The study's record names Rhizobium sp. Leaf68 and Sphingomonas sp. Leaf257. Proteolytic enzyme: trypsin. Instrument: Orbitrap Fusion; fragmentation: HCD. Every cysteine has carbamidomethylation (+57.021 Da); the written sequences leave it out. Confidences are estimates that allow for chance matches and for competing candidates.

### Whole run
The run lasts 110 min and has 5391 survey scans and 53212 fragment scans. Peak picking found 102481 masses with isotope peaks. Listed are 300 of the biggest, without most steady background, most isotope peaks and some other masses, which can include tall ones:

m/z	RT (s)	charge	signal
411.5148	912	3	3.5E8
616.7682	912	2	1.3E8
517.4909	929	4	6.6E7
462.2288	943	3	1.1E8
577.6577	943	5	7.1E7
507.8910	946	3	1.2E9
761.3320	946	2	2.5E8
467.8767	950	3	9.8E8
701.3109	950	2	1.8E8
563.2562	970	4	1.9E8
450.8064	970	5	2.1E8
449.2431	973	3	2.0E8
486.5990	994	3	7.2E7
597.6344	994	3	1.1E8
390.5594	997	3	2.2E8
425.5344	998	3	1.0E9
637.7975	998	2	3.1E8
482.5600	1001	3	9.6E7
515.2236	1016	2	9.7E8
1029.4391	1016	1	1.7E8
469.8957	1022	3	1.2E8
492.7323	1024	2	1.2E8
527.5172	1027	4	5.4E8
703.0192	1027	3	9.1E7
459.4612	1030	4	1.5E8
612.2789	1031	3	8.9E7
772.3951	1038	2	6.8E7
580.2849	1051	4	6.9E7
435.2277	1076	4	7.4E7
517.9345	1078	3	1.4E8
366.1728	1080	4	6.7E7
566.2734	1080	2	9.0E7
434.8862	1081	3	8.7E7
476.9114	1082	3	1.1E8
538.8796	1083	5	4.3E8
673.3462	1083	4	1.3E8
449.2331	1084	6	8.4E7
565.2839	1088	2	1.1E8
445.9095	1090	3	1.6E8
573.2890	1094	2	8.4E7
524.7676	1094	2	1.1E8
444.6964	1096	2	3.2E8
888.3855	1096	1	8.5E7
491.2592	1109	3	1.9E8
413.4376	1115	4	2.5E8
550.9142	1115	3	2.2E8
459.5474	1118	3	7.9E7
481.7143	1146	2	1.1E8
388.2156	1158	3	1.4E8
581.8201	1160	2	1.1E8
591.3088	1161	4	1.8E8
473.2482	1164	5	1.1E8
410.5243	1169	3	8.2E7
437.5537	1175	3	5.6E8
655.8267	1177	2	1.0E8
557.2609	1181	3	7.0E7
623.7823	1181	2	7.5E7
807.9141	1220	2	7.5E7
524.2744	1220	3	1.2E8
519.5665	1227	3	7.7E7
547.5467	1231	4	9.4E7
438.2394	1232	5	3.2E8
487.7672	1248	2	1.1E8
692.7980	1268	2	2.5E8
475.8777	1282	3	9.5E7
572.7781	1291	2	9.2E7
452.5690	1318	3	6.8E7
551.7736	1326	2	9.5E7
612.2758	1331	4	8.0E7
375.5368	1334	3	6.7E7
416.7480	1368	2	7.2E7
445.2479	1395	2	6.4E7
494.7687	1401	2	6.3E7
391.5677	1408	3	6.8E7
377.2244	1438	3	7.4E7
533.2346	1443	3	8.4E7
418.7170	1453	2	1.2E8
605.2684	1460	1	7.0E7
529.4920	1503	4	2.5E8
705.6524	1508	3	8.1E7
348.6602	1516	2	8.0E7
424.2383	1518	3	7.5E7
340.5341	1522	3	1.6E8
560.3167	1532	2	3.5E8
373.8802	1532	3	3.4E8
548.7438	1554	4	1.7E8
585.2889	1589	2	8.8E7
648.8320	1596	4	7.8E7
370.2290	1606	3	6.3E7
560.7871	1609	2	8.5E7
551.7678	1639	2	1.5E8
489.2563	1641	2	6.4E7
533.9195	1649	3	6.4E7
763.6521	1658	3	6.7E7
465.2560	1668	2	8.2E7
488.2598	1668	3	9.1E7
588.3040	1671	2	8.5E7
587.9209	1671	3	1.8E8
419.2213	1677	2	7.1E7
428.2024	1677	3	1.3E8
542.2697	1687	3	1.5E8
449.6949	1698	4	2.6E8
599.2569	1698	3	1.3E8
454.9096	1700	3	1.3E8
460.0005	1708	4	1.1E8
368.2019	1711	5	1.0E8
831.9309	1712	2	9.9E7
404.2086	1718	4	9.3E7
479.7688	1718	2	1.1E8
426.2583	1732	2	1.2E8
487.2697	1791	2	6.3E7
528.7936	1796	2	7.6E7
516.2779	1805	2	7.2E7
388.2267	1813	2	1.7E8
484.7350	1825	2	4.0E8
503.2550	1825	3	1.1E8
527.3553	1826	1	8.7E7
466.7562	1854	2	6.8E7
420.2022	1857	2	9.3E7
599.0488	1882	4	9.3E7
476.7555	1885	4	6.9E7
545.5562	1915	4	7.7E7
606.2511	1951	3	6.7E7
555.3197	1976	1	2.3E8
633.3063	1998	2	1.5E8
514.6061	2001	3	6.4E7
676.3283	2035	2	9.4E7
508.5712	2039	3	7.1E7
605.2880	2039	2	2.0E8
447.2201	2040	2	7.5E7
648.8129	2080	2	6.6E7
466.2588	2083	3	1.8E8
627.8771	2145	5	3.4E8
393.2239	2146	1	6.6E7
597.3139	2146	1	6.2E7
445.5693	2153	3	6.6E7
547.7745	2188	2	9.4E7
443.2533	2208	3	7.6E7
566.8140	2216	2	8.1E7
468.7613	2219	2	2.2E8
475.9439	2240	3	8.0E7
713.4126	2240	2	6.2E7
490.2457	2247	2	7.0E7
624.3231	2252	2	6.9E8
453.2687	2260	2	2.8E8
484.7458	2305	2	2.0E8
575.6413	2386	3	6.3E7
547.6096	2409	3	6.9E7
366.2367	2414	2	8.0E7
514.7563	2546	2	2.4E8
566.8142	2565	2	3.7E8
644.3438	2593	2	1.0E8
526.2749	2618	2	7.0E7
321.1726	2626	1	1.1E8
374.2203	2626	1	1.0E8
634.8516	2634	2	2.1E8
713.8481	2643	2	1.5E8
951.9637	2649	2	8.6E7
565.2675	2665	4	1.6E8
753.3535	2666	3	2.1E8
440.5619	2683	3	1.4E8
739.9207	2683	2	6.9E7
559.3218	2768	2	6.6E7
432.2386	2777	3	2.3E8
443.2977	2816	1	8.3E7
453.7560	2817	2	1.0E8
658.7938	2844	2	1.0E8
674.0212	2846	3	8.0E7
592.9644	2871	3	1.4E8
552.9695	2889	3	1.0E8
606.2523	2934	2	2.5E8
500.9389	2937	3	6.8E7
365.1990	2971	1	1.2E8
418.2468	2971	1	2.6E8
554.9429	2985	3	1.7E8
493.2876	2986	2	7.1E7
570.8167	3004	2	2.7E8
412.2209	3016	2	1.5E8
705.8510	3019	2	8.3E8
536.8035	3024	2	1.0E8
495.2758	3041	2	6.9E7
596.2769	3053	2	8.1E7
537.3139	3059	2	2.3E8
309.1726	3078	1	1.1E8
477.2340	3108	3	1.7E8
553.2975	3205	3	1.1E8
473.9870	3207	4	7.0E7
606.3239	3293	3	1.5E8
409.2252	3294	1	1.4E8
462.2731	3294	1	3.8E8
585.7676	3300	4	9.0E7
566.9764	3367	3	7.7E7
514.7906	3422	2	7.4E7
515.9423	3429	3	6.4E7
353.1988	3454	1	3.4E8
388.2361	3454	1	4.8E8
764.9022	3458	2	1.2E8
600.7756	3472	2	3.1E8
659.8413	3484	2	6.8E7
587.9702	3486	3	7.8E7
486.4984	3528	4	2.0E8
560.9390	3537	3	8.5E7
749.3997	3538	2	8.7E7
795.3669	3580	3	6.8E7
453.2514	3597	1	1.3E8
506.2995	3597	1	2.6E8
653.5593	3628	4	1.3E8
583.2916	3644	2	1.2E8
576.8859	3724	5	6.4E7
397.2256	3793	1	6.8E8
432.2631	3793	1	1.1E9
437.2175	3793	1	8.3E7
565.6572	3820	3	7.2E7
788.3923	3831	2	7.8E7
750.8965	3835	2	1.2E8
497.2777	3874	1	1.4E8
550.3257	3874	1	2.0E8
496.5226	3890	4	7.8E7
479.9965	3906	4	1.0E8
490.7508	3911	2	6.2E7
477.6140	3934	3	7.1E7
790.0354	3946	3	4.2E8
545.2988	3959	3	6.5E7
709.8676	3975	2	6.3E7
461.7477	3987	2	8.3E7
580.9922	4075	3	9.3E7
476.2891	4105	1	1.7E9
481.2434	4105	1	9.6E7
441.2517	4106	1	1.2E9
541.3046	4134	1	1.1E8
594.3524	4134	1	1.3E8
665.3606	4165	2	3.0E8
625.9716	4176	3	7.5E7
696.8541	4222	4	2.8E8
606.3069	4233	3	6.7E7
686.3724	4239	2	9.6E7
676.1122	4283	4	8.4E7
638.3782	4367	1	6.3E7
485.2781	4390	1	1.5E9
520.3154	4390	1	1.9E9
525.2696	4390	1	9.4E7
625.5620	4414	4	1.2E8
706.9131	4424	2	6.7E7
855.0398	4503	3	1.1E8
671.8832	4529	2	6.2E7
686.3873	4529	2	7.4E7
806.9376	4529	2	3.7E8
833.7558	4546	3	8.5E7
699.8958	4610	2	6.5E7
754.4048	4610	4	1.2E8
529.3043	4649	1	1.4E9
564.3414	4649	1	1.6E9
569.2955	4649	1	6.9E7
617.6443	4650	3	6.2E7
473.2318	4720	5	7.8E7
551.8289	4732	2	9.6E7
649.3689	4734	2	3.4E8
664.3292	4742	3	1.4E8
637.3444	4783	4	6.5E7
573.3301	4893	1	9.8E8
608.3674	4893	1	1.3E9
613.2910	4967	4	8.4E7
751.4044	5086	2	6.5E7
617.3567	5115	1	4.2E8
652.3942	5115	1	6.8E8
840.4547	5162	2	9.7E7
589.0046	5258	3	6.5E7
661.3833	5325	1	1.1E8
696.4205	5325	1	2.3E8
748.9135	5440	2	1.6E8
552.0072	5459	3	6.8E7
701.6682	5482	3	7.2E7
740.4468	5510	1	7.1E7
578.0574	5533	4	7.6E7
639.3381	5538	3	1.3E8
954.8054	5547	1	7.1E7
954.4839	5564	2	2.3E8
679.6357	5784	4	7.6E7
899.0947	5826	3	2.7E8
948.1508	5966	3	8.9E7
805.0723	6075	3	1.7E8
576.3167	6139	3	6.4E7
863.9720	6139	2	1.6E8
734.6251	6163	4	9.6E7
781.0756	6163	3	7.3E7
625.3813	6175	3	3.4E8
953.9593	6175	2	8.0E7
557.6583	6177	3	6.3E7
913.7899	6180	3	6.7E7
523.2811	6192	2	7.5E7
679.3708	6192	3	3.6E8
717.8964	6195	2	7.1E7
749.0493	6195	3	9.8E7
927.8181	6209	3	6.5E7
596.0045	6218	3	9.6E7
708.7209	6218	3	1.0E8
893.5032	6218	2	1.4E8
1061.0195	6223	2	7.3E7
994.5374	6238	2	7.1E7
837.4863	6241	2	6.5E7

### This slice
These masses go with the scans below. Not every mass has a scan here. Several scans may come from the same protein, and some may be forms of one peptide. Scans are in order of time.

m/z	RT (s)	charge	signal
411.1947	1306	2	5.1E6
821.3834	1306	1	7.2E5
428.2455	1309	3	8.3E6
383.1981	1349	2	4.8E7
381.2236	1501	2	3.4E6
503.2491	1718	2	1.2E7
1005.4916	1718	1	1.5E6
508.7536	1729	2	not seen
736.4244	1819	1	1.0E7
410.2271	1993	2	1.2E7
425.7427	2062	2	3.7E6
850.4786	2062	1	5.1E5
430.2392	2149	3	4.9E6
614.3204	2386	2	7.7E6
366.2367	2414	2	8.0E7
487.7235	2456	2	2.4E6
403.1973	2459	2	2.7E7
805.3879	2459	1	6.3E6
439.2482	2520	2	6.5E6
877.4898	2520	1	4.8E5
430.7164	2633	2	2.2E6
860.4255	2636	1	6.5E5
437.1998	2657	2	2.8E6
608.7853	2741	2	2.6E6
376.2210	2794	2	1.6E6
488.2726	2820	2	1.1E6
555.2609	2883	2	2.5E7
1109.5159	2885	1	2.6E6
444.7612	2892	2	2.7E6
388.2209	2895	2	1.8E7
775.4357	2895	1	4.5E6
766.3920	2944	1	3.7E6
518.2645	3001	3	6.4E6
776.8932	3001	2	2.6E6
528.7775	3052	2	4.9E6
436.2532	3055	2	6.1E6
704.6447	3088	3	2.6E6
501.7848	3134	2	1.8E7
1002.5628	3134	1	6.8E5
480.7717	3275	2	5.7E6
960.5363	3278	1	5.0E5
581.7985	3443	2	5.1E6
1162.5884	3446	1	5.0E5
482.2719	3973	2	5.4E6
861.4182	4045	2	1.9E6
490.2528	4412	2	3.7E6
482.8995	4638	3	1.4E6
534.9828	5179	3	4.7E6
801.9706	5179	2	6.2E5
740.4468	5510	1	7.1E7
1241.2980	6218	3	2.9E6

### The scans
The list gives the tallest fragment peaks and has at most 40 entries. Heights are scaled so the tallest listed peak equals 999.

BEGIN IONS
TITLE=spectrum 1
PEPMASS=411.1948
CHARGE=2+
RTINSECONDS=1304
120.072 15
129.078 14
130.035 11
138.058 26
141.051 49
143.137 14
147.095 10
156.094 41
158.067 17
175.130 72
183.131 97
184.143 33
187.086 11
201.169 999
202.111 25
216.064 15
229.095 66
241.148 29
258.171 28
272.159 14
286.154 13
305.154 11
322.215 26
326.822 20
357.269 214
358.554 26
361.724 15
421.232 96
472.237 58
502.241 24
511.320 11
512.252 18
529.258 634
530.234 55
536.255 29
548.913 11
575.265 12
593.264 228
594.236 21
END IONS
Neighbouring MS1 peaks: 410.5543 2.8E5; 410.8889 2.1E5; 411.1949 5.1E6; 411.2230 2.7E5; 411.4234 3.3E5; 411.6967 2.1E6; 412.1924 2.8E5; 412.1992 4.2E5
Peak annotations:
421.232  y3
536.255  y4
593.264  y5
575.265  y5-H2O
Sequence: DLGDVM(+15.99)R (prob. 90%)
Protein: Phasin family protein (N4G62_15075, A0ABU5LTT7, Sphingomonas sanguinis)

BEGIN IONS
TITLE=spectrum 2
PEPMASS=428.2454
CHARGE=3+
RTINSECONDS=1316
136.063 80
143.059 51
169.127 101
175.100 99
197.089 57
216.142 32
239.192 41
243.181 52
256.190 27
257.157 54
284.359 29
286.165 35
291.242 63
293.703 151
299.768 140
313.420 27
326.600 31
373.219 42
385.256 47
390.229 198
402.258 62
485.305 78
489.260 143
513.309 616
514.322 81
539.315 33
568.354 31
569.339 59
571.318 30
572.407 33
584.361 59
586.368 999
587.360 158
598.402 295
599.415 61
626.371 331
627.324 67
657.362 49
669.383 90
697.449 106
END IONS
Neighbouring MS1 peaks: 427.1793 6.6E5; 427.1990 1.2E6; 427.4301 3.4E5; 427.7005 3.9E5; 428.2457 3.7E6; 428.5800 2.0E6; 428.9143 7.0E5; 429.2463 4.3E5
Peak annotations:
257.157  b2
385.256  b3
513.309  b4
584.361  b5
697.449  b6
Sequence: KQKQALFYEK (prob. 35%)
Protein: Integrase catalytic domain-containing protein (CUJ84_Chr003631, A0A2K9Z6U8, Rhizobium leguminosarum), if the peptide is right

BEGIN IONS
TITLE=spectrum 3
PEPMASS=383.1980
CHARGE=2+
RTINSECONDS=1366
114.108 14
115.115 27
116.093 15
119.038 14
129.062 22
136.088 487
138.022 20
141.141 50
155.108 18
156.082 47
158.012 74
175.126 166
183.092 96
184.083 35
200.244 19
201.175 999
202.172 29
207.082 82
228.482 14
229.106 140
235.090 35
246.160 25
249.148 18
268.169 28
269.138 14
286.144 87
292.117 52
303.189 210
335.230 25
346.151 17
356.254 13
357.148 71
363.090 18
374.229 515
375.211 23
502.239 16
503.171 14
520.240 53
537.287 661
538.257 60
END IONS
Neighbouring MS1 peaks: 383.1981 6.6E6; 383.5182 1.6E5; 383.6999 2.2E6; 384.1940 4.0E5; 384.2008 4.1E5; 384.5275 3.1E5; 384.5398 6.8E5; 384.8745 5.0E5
Peak annotations:
175.126  y1
246.160  y2
303.189  y3
374.229  y4
537.287  y5
269.138  y5^2
520.240  b5
286.144  y3-NH3
502.239  b5-H2O
Sequence: DLYAGAR (prob. 80%)
Protein: Porin family protein (HKX05_00435, A0ABX1UCB0, Sphingomonas sanguinis), if the peptide is right

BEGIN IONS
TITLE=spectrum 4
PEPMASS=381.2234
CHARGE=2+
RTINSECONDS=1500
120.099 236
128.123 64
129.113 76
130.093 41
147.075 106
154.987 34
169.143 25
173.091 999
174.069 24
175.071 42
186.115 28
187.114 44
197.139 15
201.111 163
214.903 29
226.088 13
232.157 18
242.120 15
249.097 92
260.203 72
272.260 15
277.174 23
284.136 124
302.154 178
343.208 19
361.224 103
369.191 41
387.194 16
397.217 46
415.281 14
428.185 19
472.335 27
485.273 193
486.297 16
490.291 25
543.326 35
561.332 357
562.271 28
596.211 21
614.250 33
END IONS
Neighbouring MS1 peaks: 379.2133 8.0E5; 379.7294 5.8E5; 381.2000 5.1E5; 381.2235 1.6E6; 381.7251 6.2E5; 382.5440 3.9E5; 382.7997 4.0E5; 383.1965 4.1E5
Peak annotations:
260.203  y2
490.291  y4
561.332  y5
543.326  y5-H2O
Sequence: SIAETIK (prob. 80%)
Protein: N-acetyltransferase (N4G62_08135, A0ABU5LQ03, Sphingomonas sanguinis), if the peptide is right

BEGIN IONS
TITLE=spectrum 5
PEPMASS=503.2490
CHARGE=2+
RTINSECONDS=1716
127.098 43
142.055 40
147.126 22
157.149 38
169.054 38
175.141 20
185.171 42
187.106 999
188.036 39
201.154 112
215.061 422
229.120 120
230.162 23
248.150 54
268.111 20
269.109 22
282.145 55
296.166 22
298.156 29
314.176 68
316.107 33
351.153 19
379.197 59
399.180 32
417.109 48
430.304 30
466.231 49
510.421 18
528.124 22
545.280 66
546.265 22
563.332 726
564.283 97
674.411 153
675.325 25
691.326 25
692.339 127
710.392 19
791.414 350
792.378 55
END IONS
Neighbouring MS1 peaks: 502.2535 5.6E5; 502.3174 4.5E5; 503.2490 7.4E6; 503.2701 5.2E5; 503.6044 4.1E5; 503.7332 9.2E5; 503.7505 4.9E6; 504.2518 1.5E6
Peak annotations:
379.197  y3
466.231  y4
282.145  y5^2
692.339  y6
791.414  y7
314.176  b3
545.280  y5-H2O
546.265  y5-NH3
675.325  y6-NH3
296.166  b3-H2O
187.106  a2
229.120  VE internal
Sequence: DVVEPSMTK (prob. 99%)
Protein: Tetratricopeptide repeat protein (HKX05_11315, A0A7Y7QUP0, Sphingomonas sanguinis)

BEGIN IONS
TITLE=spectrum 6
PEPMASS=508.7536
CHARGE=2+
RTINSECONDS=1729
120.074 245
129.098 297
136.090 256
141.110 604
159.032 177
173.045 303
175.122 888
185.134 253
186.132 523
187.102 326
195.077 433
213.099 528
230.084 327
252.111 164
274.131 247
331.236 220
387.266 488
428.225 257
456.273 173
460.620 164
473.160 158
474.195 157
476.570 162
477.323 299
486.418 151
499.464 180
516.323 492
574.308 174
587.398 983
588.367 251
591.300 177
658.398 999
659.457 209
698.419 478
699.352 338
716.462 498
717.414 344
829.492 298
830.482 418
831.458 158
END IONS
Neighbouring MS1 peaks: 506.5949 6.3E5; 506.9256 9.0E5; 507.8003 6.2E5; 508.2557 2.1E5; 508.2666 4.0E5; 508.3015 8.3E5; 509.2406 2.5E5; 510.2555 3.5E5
Peak annotations:
175.122  y1
516.323  y4
658.398  y6
230.084  b3
Sequence: DGGEAAEIVR (prob. 90%)
Protein: DNA polymerase I (polA, A0A147J5I3, Sphingomonas sanguinis)

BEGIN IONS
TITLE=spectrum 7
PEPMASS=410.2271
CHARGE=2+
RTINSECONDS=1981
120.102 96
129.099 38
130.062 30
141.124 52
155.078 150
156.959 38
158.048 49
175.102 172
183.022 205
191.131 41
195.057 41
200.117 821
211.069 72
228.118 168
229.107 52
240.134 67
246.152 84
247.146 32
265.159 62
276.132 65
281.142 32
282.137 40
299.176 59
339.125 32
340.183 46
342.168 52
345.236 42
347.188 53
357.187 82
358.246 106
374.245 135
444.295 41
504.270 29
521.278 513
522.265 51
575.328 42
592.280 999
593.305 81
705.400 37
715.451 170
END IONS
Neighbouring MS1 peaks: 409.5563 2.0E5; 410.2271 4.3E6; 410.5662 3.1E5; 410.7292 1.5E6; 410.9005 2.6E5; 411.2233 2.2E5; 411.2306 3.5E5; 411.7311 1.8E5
Peak annotations:
246.152  y2
521.278  y4
705.400  y6
299.176  b3
357.187  y3-NH3
504.270  y4-NH3
282.137  b3-NH3
Sequence: NLAFQAR (prob. 70%)
Protein: a variant or close relative of Aminotransferase (N4G62_09860, A0ABU5LQV4, Sphingomonas sanguinis), if the peptide is right

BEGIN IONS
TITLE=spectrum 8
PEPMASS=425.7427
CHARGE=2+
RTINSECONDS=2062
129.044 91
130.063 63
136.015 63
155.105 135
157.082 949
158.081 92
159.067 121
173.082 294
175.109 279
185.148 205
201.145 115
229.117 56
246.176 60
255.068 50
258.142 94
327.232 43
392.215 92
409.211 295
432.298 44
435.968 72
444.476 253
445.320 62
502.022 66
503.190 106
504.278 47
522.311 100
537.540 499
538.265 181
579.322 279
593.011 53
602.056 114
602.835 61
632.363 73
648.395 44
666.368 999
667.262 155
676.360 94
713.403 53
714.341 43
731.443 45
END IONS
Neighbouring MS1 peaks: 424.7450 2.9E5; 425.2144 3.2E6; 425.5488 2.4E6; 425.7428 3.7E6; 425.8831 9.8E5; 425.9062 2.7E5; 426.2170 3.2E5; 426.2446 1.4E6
Peak annotations:
409.211  y3
522.311  y4
579.322  y5
666.368  y6
676.360  b7
258.142  LSG internal
Sequence: ALSGIYAR (prob. 99%)
Protein: Phosphoenolpyruvate carboxylase (ppc, A0ABU5LMV0, Sphingomonas sanguinis)

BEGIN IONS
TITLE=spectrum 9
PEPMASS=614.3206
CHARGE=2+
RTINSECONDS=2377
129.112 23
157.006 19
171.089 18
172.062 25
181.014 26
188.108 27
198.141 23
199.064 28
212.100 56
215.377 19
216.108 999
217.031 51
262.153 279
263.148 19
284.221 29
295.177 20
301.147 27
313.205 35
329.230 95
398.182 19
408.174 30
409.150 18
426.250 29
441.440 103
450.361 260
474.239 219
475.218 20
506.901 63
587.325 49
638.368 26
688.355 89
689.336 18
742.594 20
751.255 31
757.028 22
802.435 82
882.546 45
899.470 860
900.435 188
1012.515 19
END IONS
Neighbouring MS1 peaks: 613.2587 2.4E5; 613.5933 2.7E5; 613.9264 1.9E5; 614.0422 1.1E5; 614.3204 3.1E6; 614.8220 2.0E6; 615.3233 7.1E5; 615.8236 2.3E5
Peak annotations:
262.153  y2
474.239  y4
587.325  y5
688.355  y6
802.435  y7
899.470  y8
1012.515  y9
216.108  b2
426.250  b4
199.064  b2-NH3
188.108  a2
129.112  imm. R
Sequence: TNIPNTLPDSR (prob. 99%)
Protein: Cobaltochelatase subunit CobS (cobS, A0ABU5LV58, Sphingomonas sanguinis)

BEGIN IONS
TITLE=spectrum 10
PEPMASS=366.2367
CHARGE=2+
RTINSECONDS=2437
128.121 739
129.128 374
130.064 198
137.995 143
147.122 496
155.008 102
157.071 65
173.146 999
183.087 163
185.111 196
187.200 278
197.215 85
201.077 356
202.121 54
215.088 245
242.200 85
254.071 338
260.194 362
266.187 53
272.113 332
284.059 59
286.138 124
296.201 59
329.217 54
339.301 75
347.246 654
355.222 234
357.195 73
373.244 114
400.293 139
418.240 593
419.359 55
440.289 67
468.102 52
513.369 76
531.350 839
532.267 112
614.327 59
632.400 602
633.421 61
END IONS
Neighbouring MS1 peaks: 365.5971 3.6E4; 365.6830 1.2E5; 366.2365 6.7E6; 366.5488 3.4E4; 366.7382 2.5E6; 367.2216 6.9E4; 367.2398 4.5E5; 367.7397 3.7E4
Peak annotations:
260.194  y2
531.350  y5
266.187  y5^2
632.400  y6
329.217  y3-H2O
296.201  b3-H2O
Sequence: VTLASLK (prob. 75%)
Protein: Type 1 glutamine amidotransferase (N4G62_15135, A0ABU5LUH5, Sphingomonas sanguinis), if the peptide is right

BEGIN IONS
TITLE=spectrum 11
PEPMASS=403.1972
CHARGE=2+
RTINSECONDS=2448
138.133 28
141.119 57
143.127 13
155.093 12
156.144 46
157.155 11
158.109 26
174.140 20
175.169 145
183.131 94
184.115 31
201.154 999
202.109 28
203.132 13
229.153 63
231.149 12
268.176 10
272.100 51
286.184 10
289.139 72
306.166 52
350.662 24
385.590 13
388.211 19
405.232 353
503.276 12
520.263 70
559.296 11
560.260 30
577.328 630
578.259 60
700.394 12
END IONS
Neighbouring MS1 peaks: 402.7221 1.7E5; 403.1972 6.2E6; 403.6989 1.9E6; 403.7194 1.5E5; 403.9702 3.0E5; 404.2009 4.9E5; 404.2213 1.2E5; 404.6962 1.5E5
Peak annotations:
306.166  y2
405.232  y3
520.263  y4
289.139  y5^2
388.211  y3-NH3
560.260  y5-NH3
Sequence: DLGDVMR (prob. 99%)
Protein: Phasin family protein (N4G62_15075, A0ABU5LTT7, Sphingomonas sanguinis)

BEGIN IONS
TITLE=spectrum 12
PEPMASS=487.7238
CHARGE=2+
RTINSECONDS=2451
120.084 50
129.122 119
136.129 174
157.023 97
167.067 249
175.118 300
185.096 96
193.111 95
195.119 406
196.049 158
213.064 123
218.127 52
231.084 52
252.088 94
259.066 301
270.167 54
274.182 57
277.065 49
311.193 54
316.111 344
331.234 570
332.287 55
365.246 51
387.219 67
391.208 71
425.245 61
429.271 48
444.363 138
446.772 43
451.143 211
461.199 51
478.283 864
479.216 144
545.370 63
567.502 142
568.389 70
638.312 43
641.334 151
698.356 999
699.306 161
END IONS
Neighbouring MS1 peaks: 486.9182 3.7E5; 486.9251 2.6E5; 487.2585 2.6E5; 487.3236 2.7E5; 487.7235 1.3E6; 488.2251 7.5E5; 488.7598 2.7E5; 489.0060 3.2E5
Peak annotations:
175.118  y1
274.182  y2
478.283  y4
641.334  y5
698.356  y6
259.066  b2-H2O
479.216  precursor-NH3^2
Sequence: EM(+15.99)GYFGVR (prob. 99%)
Protein: Pyruvate dehydrogenase [ubiquinone] (poxB, A0ABU5LSY9, Sphingomonas sanguinis)

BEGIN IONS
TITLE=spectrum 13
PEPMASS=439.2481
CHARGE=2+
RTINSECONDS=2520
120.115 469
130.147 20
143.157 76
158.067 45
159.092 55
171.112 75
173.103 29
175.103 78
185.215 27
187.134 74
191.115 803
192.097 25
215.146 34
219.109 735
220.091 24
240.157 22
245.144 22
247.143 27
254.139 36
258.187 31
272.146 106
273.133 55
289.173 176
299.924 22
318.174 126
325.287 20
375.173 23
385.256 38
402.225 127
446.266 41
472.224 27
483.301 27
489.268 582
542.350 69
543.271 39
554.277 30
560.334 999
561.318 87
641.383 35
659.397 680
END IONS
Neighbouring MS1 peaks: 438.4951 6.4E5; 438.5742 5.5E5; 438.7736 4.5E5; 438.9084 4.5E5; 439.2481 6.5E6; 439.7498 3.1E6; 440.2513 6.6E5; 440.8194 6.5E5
Peak annotations:
289.173  y3
489.268  y5
245.144  y5^2
560.334  y6
659.397  y7
219.109  b2
318.174  b3
272.146  y3-NH3
543.271  y6-NH3
641.383  y7-H2O
191.115  a2
171.112  VA internal
247.143  FV internal
Sequence: AFVASIGGR (prob. 98%)
Protein: Outer membrane protein transport protein (N4G62_05460, A0ABU5LNF4, Sphingomonas sanguinis)

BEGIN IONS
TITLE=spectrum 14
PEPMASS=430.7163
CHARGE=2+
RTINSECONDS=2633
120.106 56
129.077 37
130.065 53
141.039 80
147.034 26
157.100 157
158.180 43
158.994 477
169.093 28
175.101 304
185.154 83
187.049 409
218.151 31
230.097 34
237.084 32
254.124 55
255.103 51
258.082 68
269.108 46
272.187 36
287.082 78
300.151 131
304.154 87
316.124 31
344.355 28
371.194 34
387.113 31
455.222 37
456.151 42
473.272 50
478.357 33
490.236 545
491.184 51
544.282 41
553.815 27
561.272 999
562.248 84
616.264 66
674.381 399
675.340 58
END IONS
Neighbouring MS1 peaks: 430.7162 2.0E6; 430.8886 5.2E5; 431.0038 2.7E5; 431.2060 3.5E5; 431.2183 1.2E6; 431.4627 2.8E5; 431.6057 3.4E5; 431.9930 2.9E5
Peak annotations:
304.154  y2
490.236  y3
561.272  y4
674.381  y5
300.151  b3
371.194  b4
316.124  WE internal
Sequence: DALAWER (prob. 98%)
Protein: UDP-glucose 4-epimerase (galE, A0ABU5LT05, Sphingomonas sanguinis)

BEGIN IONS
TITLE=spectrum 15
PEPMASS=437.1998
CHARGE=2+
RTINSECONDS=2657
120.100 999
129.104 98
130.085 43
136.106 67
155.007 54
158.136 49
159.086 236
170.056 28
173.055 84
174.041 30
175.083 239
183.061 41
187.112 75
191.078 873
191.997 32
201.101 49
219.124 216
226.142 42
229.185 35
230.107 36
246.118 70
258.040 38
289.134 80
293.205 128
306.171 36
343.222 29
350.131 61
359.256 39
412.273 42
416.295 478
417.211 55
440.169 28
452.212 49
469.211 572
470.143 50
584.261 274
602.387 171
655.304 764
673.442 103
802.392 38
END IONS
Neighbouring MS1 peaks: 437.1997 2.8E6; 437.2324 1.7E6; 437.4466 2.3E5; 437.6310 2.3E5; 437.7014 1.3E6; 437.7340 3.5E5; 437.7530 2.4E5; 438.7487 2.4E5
Peak annotations:
306.171  y2
469.211  y3
584.261  y4
655.304  y5
289.134  y2-NH3
452.212  y3-NH3
201.101  b2-H2O
350.131  ADY internal
Sequence: AFADYMR (prob. 99%)
Protein: peptidoglycan glycosyltransferase (N4G62_10090, A0ABU5LR00, Sphingomonas sanguinis)

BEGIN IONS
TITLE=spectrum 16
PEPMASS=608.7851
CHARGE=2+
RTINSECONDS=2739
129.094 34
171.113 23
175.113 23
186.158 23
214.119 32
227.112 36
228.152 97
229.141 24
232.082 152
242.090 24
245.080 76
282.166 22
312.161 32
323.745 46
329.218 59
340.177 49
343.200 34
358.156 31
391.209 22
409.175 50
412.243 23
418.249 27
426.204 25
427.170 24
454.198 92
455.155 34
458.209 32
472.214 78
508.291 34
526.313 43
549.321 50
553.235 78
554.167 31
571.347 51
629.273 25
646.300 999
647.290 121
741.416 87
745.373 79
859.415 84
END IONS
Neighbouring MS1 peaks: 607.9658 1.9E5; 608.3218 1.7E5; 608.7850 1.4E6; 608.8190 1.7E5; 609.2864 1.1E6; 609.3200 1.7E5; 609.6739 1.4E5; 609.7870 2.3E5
Peak annotations:
175.113  y1
646.300  y6
745.373  y7
859.415  y8
245.080  b2
358.156  b3
472.214  b4
629.273  y6-NH3
454.198  b4-H2O
214.119  NV internal
Sequence: EDLNVPMADGR (prob. 99%)
Protein: Phosphoglycerate kinase (pgk, A0A7Y7QRY5, Sphingomonas sanguinis)

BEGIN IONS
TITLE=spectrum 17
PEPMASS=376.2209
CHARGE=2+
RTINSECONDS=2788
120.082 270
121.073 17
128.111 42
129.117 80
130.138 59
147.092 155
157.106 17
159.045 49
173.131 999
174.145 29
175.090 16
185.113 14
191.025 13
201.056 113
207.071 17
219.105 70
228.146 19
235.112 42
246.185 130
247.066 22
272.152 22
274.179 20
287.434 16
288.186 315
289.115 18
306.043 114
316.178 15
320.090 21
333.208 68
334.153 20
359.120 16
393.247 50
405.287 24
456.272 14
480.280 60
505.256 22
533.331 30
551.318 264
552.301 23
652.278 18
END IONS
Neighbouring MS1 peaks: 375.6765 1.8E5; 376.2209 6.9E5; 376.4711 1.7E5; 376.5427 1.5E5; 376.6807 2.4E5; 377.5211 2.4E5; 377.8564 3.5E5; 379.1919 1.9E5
Peak annotations:
246.185  y2
393.247  y3
480.280  y4
551.318  y5
173.131  a2
120.082  imm. F
Sequence: SLASFVK (prob. 90%)
Protein: DNA topoisomerase (N4G62_15140, A0ABU5LTW6, Sphingomonas sanguinis)

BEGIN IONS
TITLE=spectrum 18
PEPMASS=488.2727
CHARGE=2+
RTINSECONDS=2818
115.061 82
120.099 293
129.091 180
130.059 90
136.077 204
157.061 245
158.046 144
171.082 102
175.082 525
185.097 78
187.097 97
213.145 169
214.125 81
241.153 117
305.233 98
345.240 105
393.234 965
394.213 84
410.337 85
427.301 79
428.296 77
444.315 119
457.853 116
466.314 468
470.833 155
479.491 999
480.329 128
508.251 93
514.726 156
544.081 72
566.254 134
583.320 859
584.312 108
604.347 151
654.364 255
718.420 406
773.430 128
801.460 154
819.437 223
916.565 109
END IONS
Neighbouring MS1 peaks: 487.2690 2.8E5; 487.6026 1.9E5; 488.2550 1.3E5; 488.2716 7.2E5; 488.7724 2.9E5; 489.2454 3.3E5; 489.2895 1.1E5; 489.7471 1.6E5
Peak annotations:
508.251  y4
819.437  y7
583.320  b5
654.364  b6
Sequence: RTPLDAFR (prob. 99%)
Protein: DNA gyrase subunit A (gyrA, A0ABU5LQP7, Sphingomonas sanguinis)

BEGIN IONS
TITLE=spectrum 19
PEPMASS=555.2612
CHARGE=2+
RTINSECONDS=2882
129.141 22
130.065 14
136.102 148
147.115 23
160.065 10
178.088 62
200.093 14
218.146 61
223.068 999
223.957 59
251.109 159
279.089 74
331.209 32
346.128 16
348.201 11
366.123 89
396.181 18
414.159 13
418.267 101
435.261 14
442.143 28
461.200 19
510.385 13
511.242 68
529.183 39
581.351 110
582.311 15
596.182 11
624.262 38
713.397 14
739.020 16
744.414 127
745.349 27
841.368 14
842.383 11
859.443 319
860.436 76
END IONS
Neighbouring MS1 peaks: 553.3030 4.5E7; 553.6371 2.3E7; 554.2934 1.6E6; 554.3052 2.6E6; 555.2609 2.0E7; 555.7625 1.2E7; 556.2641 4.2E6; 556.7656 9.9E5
Peak annotations:
147.115  y1
218.146  y2
418.267  y4
581.351  y5
744.414  y6
859.443  y7
251.109  b2
366.123  b3
529.183  b4
842.383  y7-NH3
860.436  y7 13C
Sequence: SYDYYSLAK (prob. 99%)
Protein: Aconitate hydratase (acnA, A0ABU5LTU5, Sphingomonas sanguinis)

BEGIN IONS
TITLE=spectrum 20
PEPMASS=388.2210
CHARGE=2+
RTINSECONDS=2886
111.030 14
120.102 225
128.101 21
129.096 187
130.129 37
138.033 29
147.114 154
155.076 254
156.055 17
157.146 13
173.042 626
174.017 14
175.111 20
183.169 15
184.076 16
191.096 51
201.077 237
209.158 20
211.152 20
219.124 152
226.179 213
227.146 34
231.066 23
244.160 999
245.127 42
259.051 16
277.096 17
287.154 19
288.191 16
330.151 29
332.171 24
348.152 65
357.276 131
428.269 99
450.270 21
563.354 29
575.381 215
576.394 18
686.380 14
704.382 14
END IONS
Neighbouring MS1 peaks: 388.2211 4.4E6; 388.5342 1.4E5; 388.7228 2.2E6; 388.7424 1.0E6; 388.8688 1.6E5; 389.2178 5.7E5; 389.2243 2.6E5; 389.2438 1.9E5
Peak annotations:
147.114  y1
244.160  y2
428.269  y4
288.191  y5^2
704.382  y6
201.077  b2
348.152  b3
227.146  y2-NH3
686.380  y6-H2O
330.151  b3-H2O
Sequence: AEFALPK (prob. 99%)
Protein: Succinate dehydrogenase iron-sulfur subunit (HKX05_14785, A0A147IQR1, Sphingomonas sanguinis)

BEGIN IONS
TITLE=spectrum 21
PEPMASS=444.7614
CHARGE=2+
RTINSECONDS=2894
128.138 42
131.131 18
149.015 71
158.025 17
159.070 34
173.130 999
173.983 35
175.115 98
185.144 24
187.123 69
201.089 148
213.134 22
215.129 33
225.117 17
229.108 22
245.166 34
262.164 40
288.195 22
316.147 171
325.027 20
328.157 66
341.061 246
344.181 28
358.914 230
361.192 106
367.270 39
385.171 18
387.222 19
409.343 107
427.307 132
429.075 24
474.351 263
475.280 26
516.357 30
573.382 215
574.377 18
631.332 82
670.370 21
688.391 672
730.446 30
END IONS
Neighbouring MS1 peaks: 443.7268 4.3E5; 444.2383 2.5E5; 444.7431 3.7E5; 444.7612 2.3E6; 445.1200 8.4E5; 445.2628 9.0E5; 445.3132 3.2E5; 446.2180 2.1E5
Peak annotations:
175.115  y1
573.382  y5
688.391  y6
316.147  b3
344.181  y3-NH3
670.370  y6-H2O
173.130  a2
574.377  y5 13C
Sequence: SIDVLVSR (prob. 90%)
Protein: PhoB family transcriptional regulator (NS258_02965, A0A147JC34, Sphingomonas sanguinis)

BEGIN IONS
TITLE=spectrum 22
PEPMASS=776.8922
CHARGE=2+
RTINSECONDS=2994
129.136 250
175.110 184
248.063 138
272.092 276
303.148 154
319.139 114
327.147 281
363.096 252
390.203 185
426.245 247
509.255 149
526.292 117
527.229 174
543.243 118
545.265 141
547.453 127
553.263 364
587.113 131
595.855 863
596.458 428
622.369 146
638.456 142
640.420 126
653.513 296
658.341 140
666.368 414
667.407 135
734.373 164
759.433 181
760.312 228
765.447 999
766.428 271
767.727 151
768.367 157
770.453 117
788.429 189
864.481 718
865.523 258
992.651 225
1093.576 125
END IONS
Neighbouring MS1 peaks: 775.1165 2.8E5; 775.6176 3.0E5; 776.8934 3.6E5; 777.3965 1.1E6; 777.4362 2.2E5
Peak annotations:
390.203  y4
553.263  y5
666.368  y6
765.447  y7
864.481  y8
595.855  y11^2
248.063  b2
363.096  b3
768.367  precursor-NH3^2
Sequence: SCDPTKVVLYASGR (prob. 99%)
Protein: a variant or close relative of FdhF/YdeP family oxidoreductase (N4G62_17885, A0ABU5LVE4, Sphingomonas sanguinis)

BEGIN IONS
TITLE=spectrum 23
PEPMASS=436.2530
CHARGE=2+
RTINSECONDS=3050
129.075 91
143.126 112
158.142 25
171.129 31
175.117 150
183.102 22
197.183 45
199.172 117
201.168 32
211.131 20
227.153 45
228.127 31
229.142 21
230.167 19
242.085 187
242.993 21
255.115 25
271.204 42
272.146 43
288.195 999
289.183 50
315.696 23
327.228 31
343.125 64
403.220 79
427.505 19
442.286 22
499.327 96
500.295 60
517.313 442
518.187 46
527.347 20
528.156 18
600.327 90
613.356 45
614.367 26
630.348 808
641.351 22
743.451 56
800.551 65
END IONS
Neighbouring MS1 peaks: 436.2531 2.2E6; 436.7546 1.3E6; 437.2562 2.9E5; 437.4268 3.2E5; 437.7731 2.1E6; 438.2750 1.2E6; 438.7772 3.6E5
Peak annotations:
175.117  y1
288.195  y2
403.220  y3
630.348  y5
743.451  y6
228.127  LN internal
Sequence: AGILNDIR (prob. 99%)
Protein: Chemotaxis protein CheY (HKX05_00400, A0A147ISB4, Sphingomonas sanguinis)

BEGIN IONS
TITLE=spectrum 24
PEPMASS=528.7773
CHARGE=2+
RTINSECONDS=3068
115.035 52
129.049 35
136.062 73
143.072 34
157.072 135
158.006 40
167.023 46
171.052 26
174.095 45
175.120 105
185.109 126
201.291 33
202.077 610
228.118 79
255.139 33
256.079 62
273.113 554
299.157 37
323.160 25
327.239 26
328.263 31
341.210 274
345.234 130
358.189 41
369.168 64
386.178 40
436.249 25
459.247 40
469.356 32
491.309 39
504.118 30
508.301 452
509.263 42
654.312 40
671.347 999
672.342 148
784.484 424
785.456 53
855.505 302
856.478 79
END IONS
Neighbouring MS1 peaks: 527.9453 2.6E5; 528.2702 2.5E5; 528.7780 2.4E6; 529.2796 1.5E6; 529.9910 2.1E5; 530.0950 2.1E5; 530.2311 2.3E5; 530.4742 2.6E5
Peak annotations:
175.120  y1
345.234  y3
508.301  y4
671.347  y5
855.505  y7
202.077  b2
273.113  b3
654.312  y5-NH3
369.168  b4-NH3
174.095  a2
672.342  y5 13C
Sequence: SNALYYGLR (prob. 99%)
Protein: Ribonuclease T (N4G62_13090, A0ABU5LSP9, Sphingomonas sanguinis)

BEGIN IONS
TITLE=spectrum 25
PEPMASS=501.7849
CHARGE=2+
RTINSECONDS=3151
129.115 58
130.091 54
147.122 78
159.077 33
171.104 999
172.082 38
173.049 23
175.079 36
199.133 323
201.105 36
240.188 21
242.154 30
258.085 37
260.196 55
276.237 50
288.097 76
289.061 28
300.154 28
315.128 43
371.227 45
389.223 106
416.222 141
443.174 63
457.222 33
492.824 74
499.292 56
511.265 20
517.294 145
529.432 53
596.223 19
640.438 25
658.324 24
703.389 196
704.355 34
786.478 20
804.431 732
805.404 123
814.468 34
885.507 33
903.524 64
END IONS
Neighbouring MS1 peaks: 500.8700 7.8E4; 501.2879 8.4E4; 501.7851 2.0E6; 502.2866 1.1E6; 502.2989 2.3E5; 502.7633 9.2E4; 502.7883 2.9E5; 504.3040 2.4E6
Peak annotations:
517.294  y4
703.389  y5
804.431  y6
903.524  y7
130.091  y1-NH3
371.227  y3-H2O
499.292  y4-H2O
885.507  y7-H2O
Sequence: VVTWQLEK (prob. 95%)
Protein: Large ribosomal subunit protein uL4 (rplD, A0ABU5LVA6, Sphingomonas sanguinis)

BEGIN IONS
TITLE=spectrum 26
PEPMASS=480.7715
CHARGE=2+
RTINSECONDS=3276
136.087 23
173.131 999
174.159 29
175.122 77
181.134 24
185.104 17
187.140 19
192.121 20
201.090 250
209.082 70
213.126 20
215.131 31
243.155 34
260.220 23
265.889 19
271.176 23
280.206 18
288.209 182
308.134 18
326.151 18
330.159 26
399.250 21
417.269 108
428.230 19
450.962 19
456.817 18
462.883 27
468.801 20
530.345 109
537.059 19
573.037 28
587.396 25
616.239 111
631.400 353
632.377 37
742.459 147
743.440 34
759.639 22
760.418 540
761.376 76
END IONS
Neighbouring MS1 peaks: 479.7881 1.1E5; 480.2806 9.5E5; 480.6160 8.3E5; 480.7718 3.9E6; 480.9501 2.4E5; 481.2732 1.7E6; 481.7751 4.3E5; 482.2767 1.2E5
Peak annotations:
175.122  y1
288.209  y2
417.269  y3
530.345  y4
631.400  y5
760.418  y6
330.159  b3
271.176  y2-NH3
399.250  y3-H2O
173.131  a2
Sequence: SLETLELR (prob. 99%)
Protein: Cystathionine gamma-synthase family protein (N4G62_16595, A0ABU5LUN1, Sphingomonas sanguinis)

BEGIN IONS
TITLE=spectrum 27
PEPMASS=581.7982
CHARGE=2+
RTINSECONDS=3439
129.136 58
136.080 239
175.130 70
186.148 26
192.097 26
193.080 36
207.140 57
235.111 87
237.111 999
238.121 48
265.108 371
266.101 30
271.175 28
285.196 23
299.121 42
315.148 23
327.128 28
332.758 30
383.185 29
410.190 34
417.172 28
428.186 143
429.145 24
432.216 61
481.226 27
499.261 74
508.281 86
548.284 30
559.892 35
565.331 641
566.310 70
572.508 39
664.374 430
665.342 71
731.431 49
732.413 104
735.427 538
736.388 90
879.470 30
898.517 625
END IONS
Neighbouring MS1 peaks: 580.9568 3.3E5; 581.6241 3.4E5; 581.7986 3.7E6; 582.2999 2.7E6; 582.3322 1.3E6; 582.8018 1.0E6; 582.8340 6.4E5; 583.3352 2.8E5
Peak annotations:
508.281  y4
565.331  y5
664.374  y6
735.427  y7
265.108  b2
428.186  b3
271.175  y2-NH3
548.284  y5-NH3
481.226  b4-H2O
235.111  YA internal
Sequence: TYYAVGGYLR (prob. 99%)
Protein: TonB-dependent receptor (N4G62_00140, A0ABU5LKH5, Sphingomonas sanguinis)

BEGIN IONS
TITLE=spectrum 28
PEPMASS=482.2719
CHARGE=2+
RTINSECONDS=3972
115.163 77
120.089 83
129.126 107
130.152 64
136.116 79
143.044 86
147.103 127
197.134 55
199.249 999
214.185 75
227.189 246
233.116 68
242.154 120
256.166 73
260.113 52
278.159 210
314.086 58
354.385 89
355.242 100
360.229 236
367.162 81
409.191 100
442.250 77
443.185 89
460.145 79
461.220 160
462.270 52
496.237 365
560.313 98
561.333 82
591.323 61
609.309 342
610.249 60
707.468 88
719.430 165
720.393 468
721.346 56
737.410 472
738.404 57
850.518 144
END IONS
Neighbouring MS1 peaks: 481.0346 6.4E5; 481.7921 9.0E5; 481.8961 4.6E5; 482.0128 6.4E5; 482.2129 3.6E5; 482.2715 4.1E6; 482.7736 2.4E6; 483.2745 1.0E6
Peak annotations:
278.159  y2
496.237  y4
355.242  b3
Sequence: LLQISMMK (prob. 99%)
Protein: Glutathione reductase (SB4_10980, A0A147ITE8, Sphingomonas sanguinis)

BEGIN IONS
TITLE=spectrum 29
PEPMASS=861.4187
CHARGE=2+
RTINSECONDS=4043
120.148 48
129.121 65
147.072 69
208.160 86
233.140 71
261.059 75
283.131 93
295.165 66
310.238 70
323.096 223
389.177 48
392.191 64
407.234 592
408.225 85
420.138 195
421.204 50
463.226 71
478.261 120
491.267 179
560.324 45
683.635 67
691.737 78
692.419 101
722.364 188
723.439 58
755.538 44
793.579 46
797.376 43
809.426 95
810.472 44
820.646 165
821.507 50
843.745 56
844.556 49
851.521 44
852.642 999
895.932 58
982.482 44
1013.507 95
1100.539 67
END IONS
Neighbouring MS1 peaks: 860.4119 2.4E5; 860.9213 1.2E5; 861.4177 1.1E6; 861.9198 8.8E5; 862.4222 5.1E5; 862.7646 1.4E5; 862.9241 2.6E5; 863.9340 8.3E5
Peak annotations:
407.234  y3
478.261  y4
722.364  y6
809.426  y7
1013.507  y9
1100.539  y10
797.376  y16^2
283.131  b3
389.177  GFSP internal
Sequence: QPGGPANSGFSPFAPYK (prob. 99%)
Protein: Lytic murein transglycosylase (N4G62_01730, A0ABU5LLX6, Sphingomonas sanguinis)

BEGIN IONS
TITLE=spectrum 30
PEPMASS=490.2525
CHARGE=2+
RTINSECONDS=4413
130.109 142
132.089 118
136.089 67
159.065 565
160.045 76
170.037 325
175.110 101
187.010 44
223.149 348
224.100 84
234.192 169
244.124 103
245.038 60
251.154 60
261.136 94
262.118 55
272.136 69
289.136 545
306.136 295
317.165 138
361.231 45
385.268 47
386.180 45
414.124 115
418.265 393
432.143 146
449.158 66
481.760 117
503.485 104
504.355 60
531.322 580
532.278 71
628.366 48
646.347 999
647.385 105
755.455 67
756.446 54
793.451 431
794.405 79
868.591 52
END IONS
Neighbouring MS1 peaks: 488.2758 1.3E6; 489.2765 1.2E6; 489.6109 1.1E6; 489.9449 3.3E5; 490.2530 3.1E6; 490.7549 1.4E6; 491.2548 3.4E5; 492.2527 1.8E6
Peak annotations:
361.231  y3
531.322  y5
646.347  y6
793.451  y7
628.366  y6-H2O
Sequence: WFDLGVSR (prob. 99%)
Protein: 1-(5-phosphoribosyl)-5-[(5-phosphoribosylamino)methylideneamino] imidazole-4-carboxamide isomerase (hisA, A0A147IWH3, Sphingomonas sanguinis)

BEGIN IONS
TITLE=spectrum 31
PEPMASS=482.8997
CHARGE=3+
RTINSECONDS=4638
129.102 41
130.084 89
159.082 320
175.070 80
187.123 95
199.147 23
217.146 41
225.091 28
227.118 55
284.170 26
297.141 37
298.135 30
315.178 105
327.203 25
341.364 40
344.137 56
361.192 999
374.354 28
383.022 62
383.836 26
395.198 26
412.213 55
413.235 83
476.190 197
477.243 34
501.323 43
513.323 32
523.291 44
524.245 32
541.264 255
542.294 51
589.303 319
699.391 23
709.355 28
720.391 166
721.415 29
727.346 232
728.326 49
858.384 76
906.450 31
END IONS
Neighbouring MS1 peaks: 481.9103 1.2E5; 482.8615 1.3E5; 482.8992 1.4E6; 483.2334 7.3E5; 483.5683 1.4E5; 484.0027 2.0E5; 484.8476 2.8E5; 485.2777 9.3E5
Peak annotations:
361.192  y2
589.303  y4
906.450  y6
315.178  b3
412.213  b4
541.264  b5
727.346  b6
858.384  b7
298.135  b3-NH3
395.198  b4-NH3
524.245  b5-NH3
709.355  b6-H2O
477.243  b8-H2O^2
Sequence: KGEPEWMLDWR (prob. 99%)
Protein: Fe-S cluster assembly protein SufB (sufB, A0A7Y7QUY7, Sphingomonas sanguinis)

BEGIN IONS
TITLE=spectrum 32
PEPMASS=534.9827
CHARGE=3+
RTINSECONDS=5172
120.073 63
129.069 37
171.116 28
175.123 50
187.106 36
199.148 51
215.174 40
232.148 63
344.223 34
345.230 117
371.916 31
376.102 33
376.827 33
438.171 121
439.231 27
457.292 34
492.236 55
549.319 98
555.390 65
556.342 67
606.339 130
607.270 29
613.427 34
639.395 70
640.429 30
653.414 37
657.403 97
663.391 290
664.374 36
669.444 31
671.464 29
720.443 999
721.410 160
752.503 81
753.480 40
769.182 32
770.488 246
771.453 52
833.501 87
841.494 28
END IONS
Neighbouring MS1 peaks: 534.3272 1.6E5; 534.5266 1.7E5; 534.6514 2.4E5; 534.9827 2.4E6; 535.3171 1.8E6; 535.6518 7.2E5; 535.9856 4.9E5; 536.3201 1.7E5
Peak annotations:
175.123  y1
232.148  y2
345.230  y3
549.319  y5
606.339  y6
663.391  y7
833.501  y9
457.292  b4
556.342  b5
657.403  b6
770.488  b7
639.395  b6-H2O
752.503  b7-H2O
753.480  b7-NH3
Sequence: TNKLVTLIGGGGFLGR (prob. 99%)
Protein: Complex I NDUFA9 subunit family protein (HKX05_12035, A0A7Y7UQN5, Sphingomonas sanguinis)

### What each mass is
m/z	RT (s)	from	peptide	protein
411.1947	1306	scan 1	DLGDVM(+15.99)R	Phasin family protein (A0ABU5LTT7)
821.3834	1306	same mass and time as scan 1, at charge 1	DLGDVM(+15.99)R	Phasin family protein (A0ABU5LTT7)
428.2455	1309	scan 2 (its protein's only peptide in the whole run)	KQKQALFYEK (only a guess)	Integrase catalytic domain-containing protein (A0A2K9Z6U8), if the peptide is right (rests on one peptide)
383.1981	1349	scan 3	DLYAGAR (uncertain)	Porin family protein (A0ABX1UCB0), if the peptide is right
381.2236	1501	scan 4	SIAETIK (uncertain)	N-acetyltransferase (A0ABU5LQ03), if the peptide is right
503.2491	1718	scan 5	DVVEPSMTK	Tetratricopeptide repeat protein (A0A7Y7QUP0)
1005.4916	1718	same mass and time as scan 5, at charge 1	DVVEPSMTK	Tetratricopeptide repeat protein (A0A7Y7QUP0)
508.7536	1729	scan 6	DGGEAAEIVR	polA
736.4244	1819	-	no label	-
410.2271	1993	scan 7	NLAFQAR (uncertain)	a variant or close relative of Aminotransferase (A0ABU5LQV4), if the peptide is right
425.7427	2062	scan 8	ALSGIYAR	ppc
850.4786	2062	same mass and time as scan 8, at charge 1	ALSGIYAR	ppc
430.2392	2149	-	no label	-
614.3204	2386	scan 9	TNIPNTLPDSR	cobS
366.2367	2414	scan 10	VTLASLK (uncertain)	Type 1 glutamine amidotransferase (A0ABU5LUH5), if the peptide is right
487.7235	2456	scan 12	EM(+15.99)GYFGVR	poxB
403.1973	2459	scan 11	DLGDVMR	Phasin family protein (A0ABU5LTT7)
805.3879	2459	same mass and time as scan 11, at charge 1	DLGDVMR	Phasin family protein (A0ABU5LTT7)
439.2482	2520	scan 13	AFVASIGGR	Outer membrane protein transport protein (A0ABU5LNF4)
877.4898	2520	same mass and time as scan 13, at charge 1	AFVASIGGR	Outer membrane protein transport protein (A0ABU5LNF4)
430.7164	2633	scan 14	DALAWER	galE
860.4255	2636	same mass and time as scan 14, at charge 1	DALAWER	galE
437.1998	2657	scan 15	AFADYMR	peptidoglycan glycosyltransferase (A0ABU5LR00)
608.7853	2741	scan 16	EDLNVPMADGR	pgk
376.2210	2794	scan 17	SLASFVK	DNA topoisomerase (A0ABU5LTW6)
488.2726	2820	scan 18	RTPLDAFR	gyrA
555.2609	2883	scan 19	SYDYYSLAK	acnA
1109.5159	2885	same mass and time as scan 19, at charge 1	SYDYYSLAK	acnA
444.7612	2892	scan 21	SIDVLVSR	PhoB family transcriptional regulator (A0A147JC34)
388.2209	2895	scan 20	AEFALPK	Succinate dehydrogenase iron-sulfur subunit (A0A147IQR1)
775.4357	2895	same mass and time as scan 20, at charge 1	AEFALPK	Succinate dehydrogenase iron-sulfur subunit (A0A147IQR1)
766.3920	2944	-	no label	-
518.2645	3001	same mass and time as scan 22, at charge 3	SCDPTKVVLYASGR	a variant or close relative of FdhF/YdeP family oxidoreductase (A0ABU5LVE4)
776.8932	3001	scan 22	SCDPTKVVLYASGR	a variant or close relative of FdhF/YdeP family oxidoreductase (A0ABU5LVE4)
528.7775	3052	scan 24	SNALYYGLR	Ribonuclease T (A0ABU5LSP9)
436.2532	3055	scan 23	AGILNDIR	Chemotaxis protein CheY (A0A147ISB4)
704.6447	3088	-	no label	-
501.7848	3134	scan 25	VVTWQLEK	rplD
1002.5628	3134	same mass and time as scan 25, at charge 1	VVTWQLEK	rplD
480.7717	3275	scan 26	SLETLELR	Cystathionine gamma-synthase family protein (A0ABU5LUN1)
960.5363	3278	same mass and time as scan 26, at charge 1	SLETLELR	Cystathionine gamma-synthase family protein (A0ABU5LUN1)
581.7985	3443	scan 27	TYYAVGGYLR	TonB-dependent receptor (A0ABU5LKH5)
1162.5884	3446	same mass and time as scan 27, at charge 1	TYYAVGGYLR	TonB-dependent receptor (A0ABU5LKH5)
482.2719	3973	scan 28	LLQISMMK	Glutathione reductase (A0A147ITE8)
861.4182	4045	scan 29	QPGGPANSGFSPFAPYK	Lytic murein transglycosylase (A0ABU5LLX6)
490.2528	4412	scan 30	WFDLGVSR	hisA
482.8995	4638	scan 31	KGEPEWMLDWR	sufB
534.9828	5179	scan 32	TNKLVTLIGGGGFLGR	Complex I NDUFA9 subunit family protein (A0A7Y7UQN5)
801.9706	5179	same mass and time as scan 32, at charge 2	TNKLVTLIGGGGFLGR	Complex I NDUFA9 subunit family protein (A0A7Y7UQN5)
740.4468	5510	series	likely a PEG-type polymer or detergent, in a series 44.026 Da apart in neutral mass	-
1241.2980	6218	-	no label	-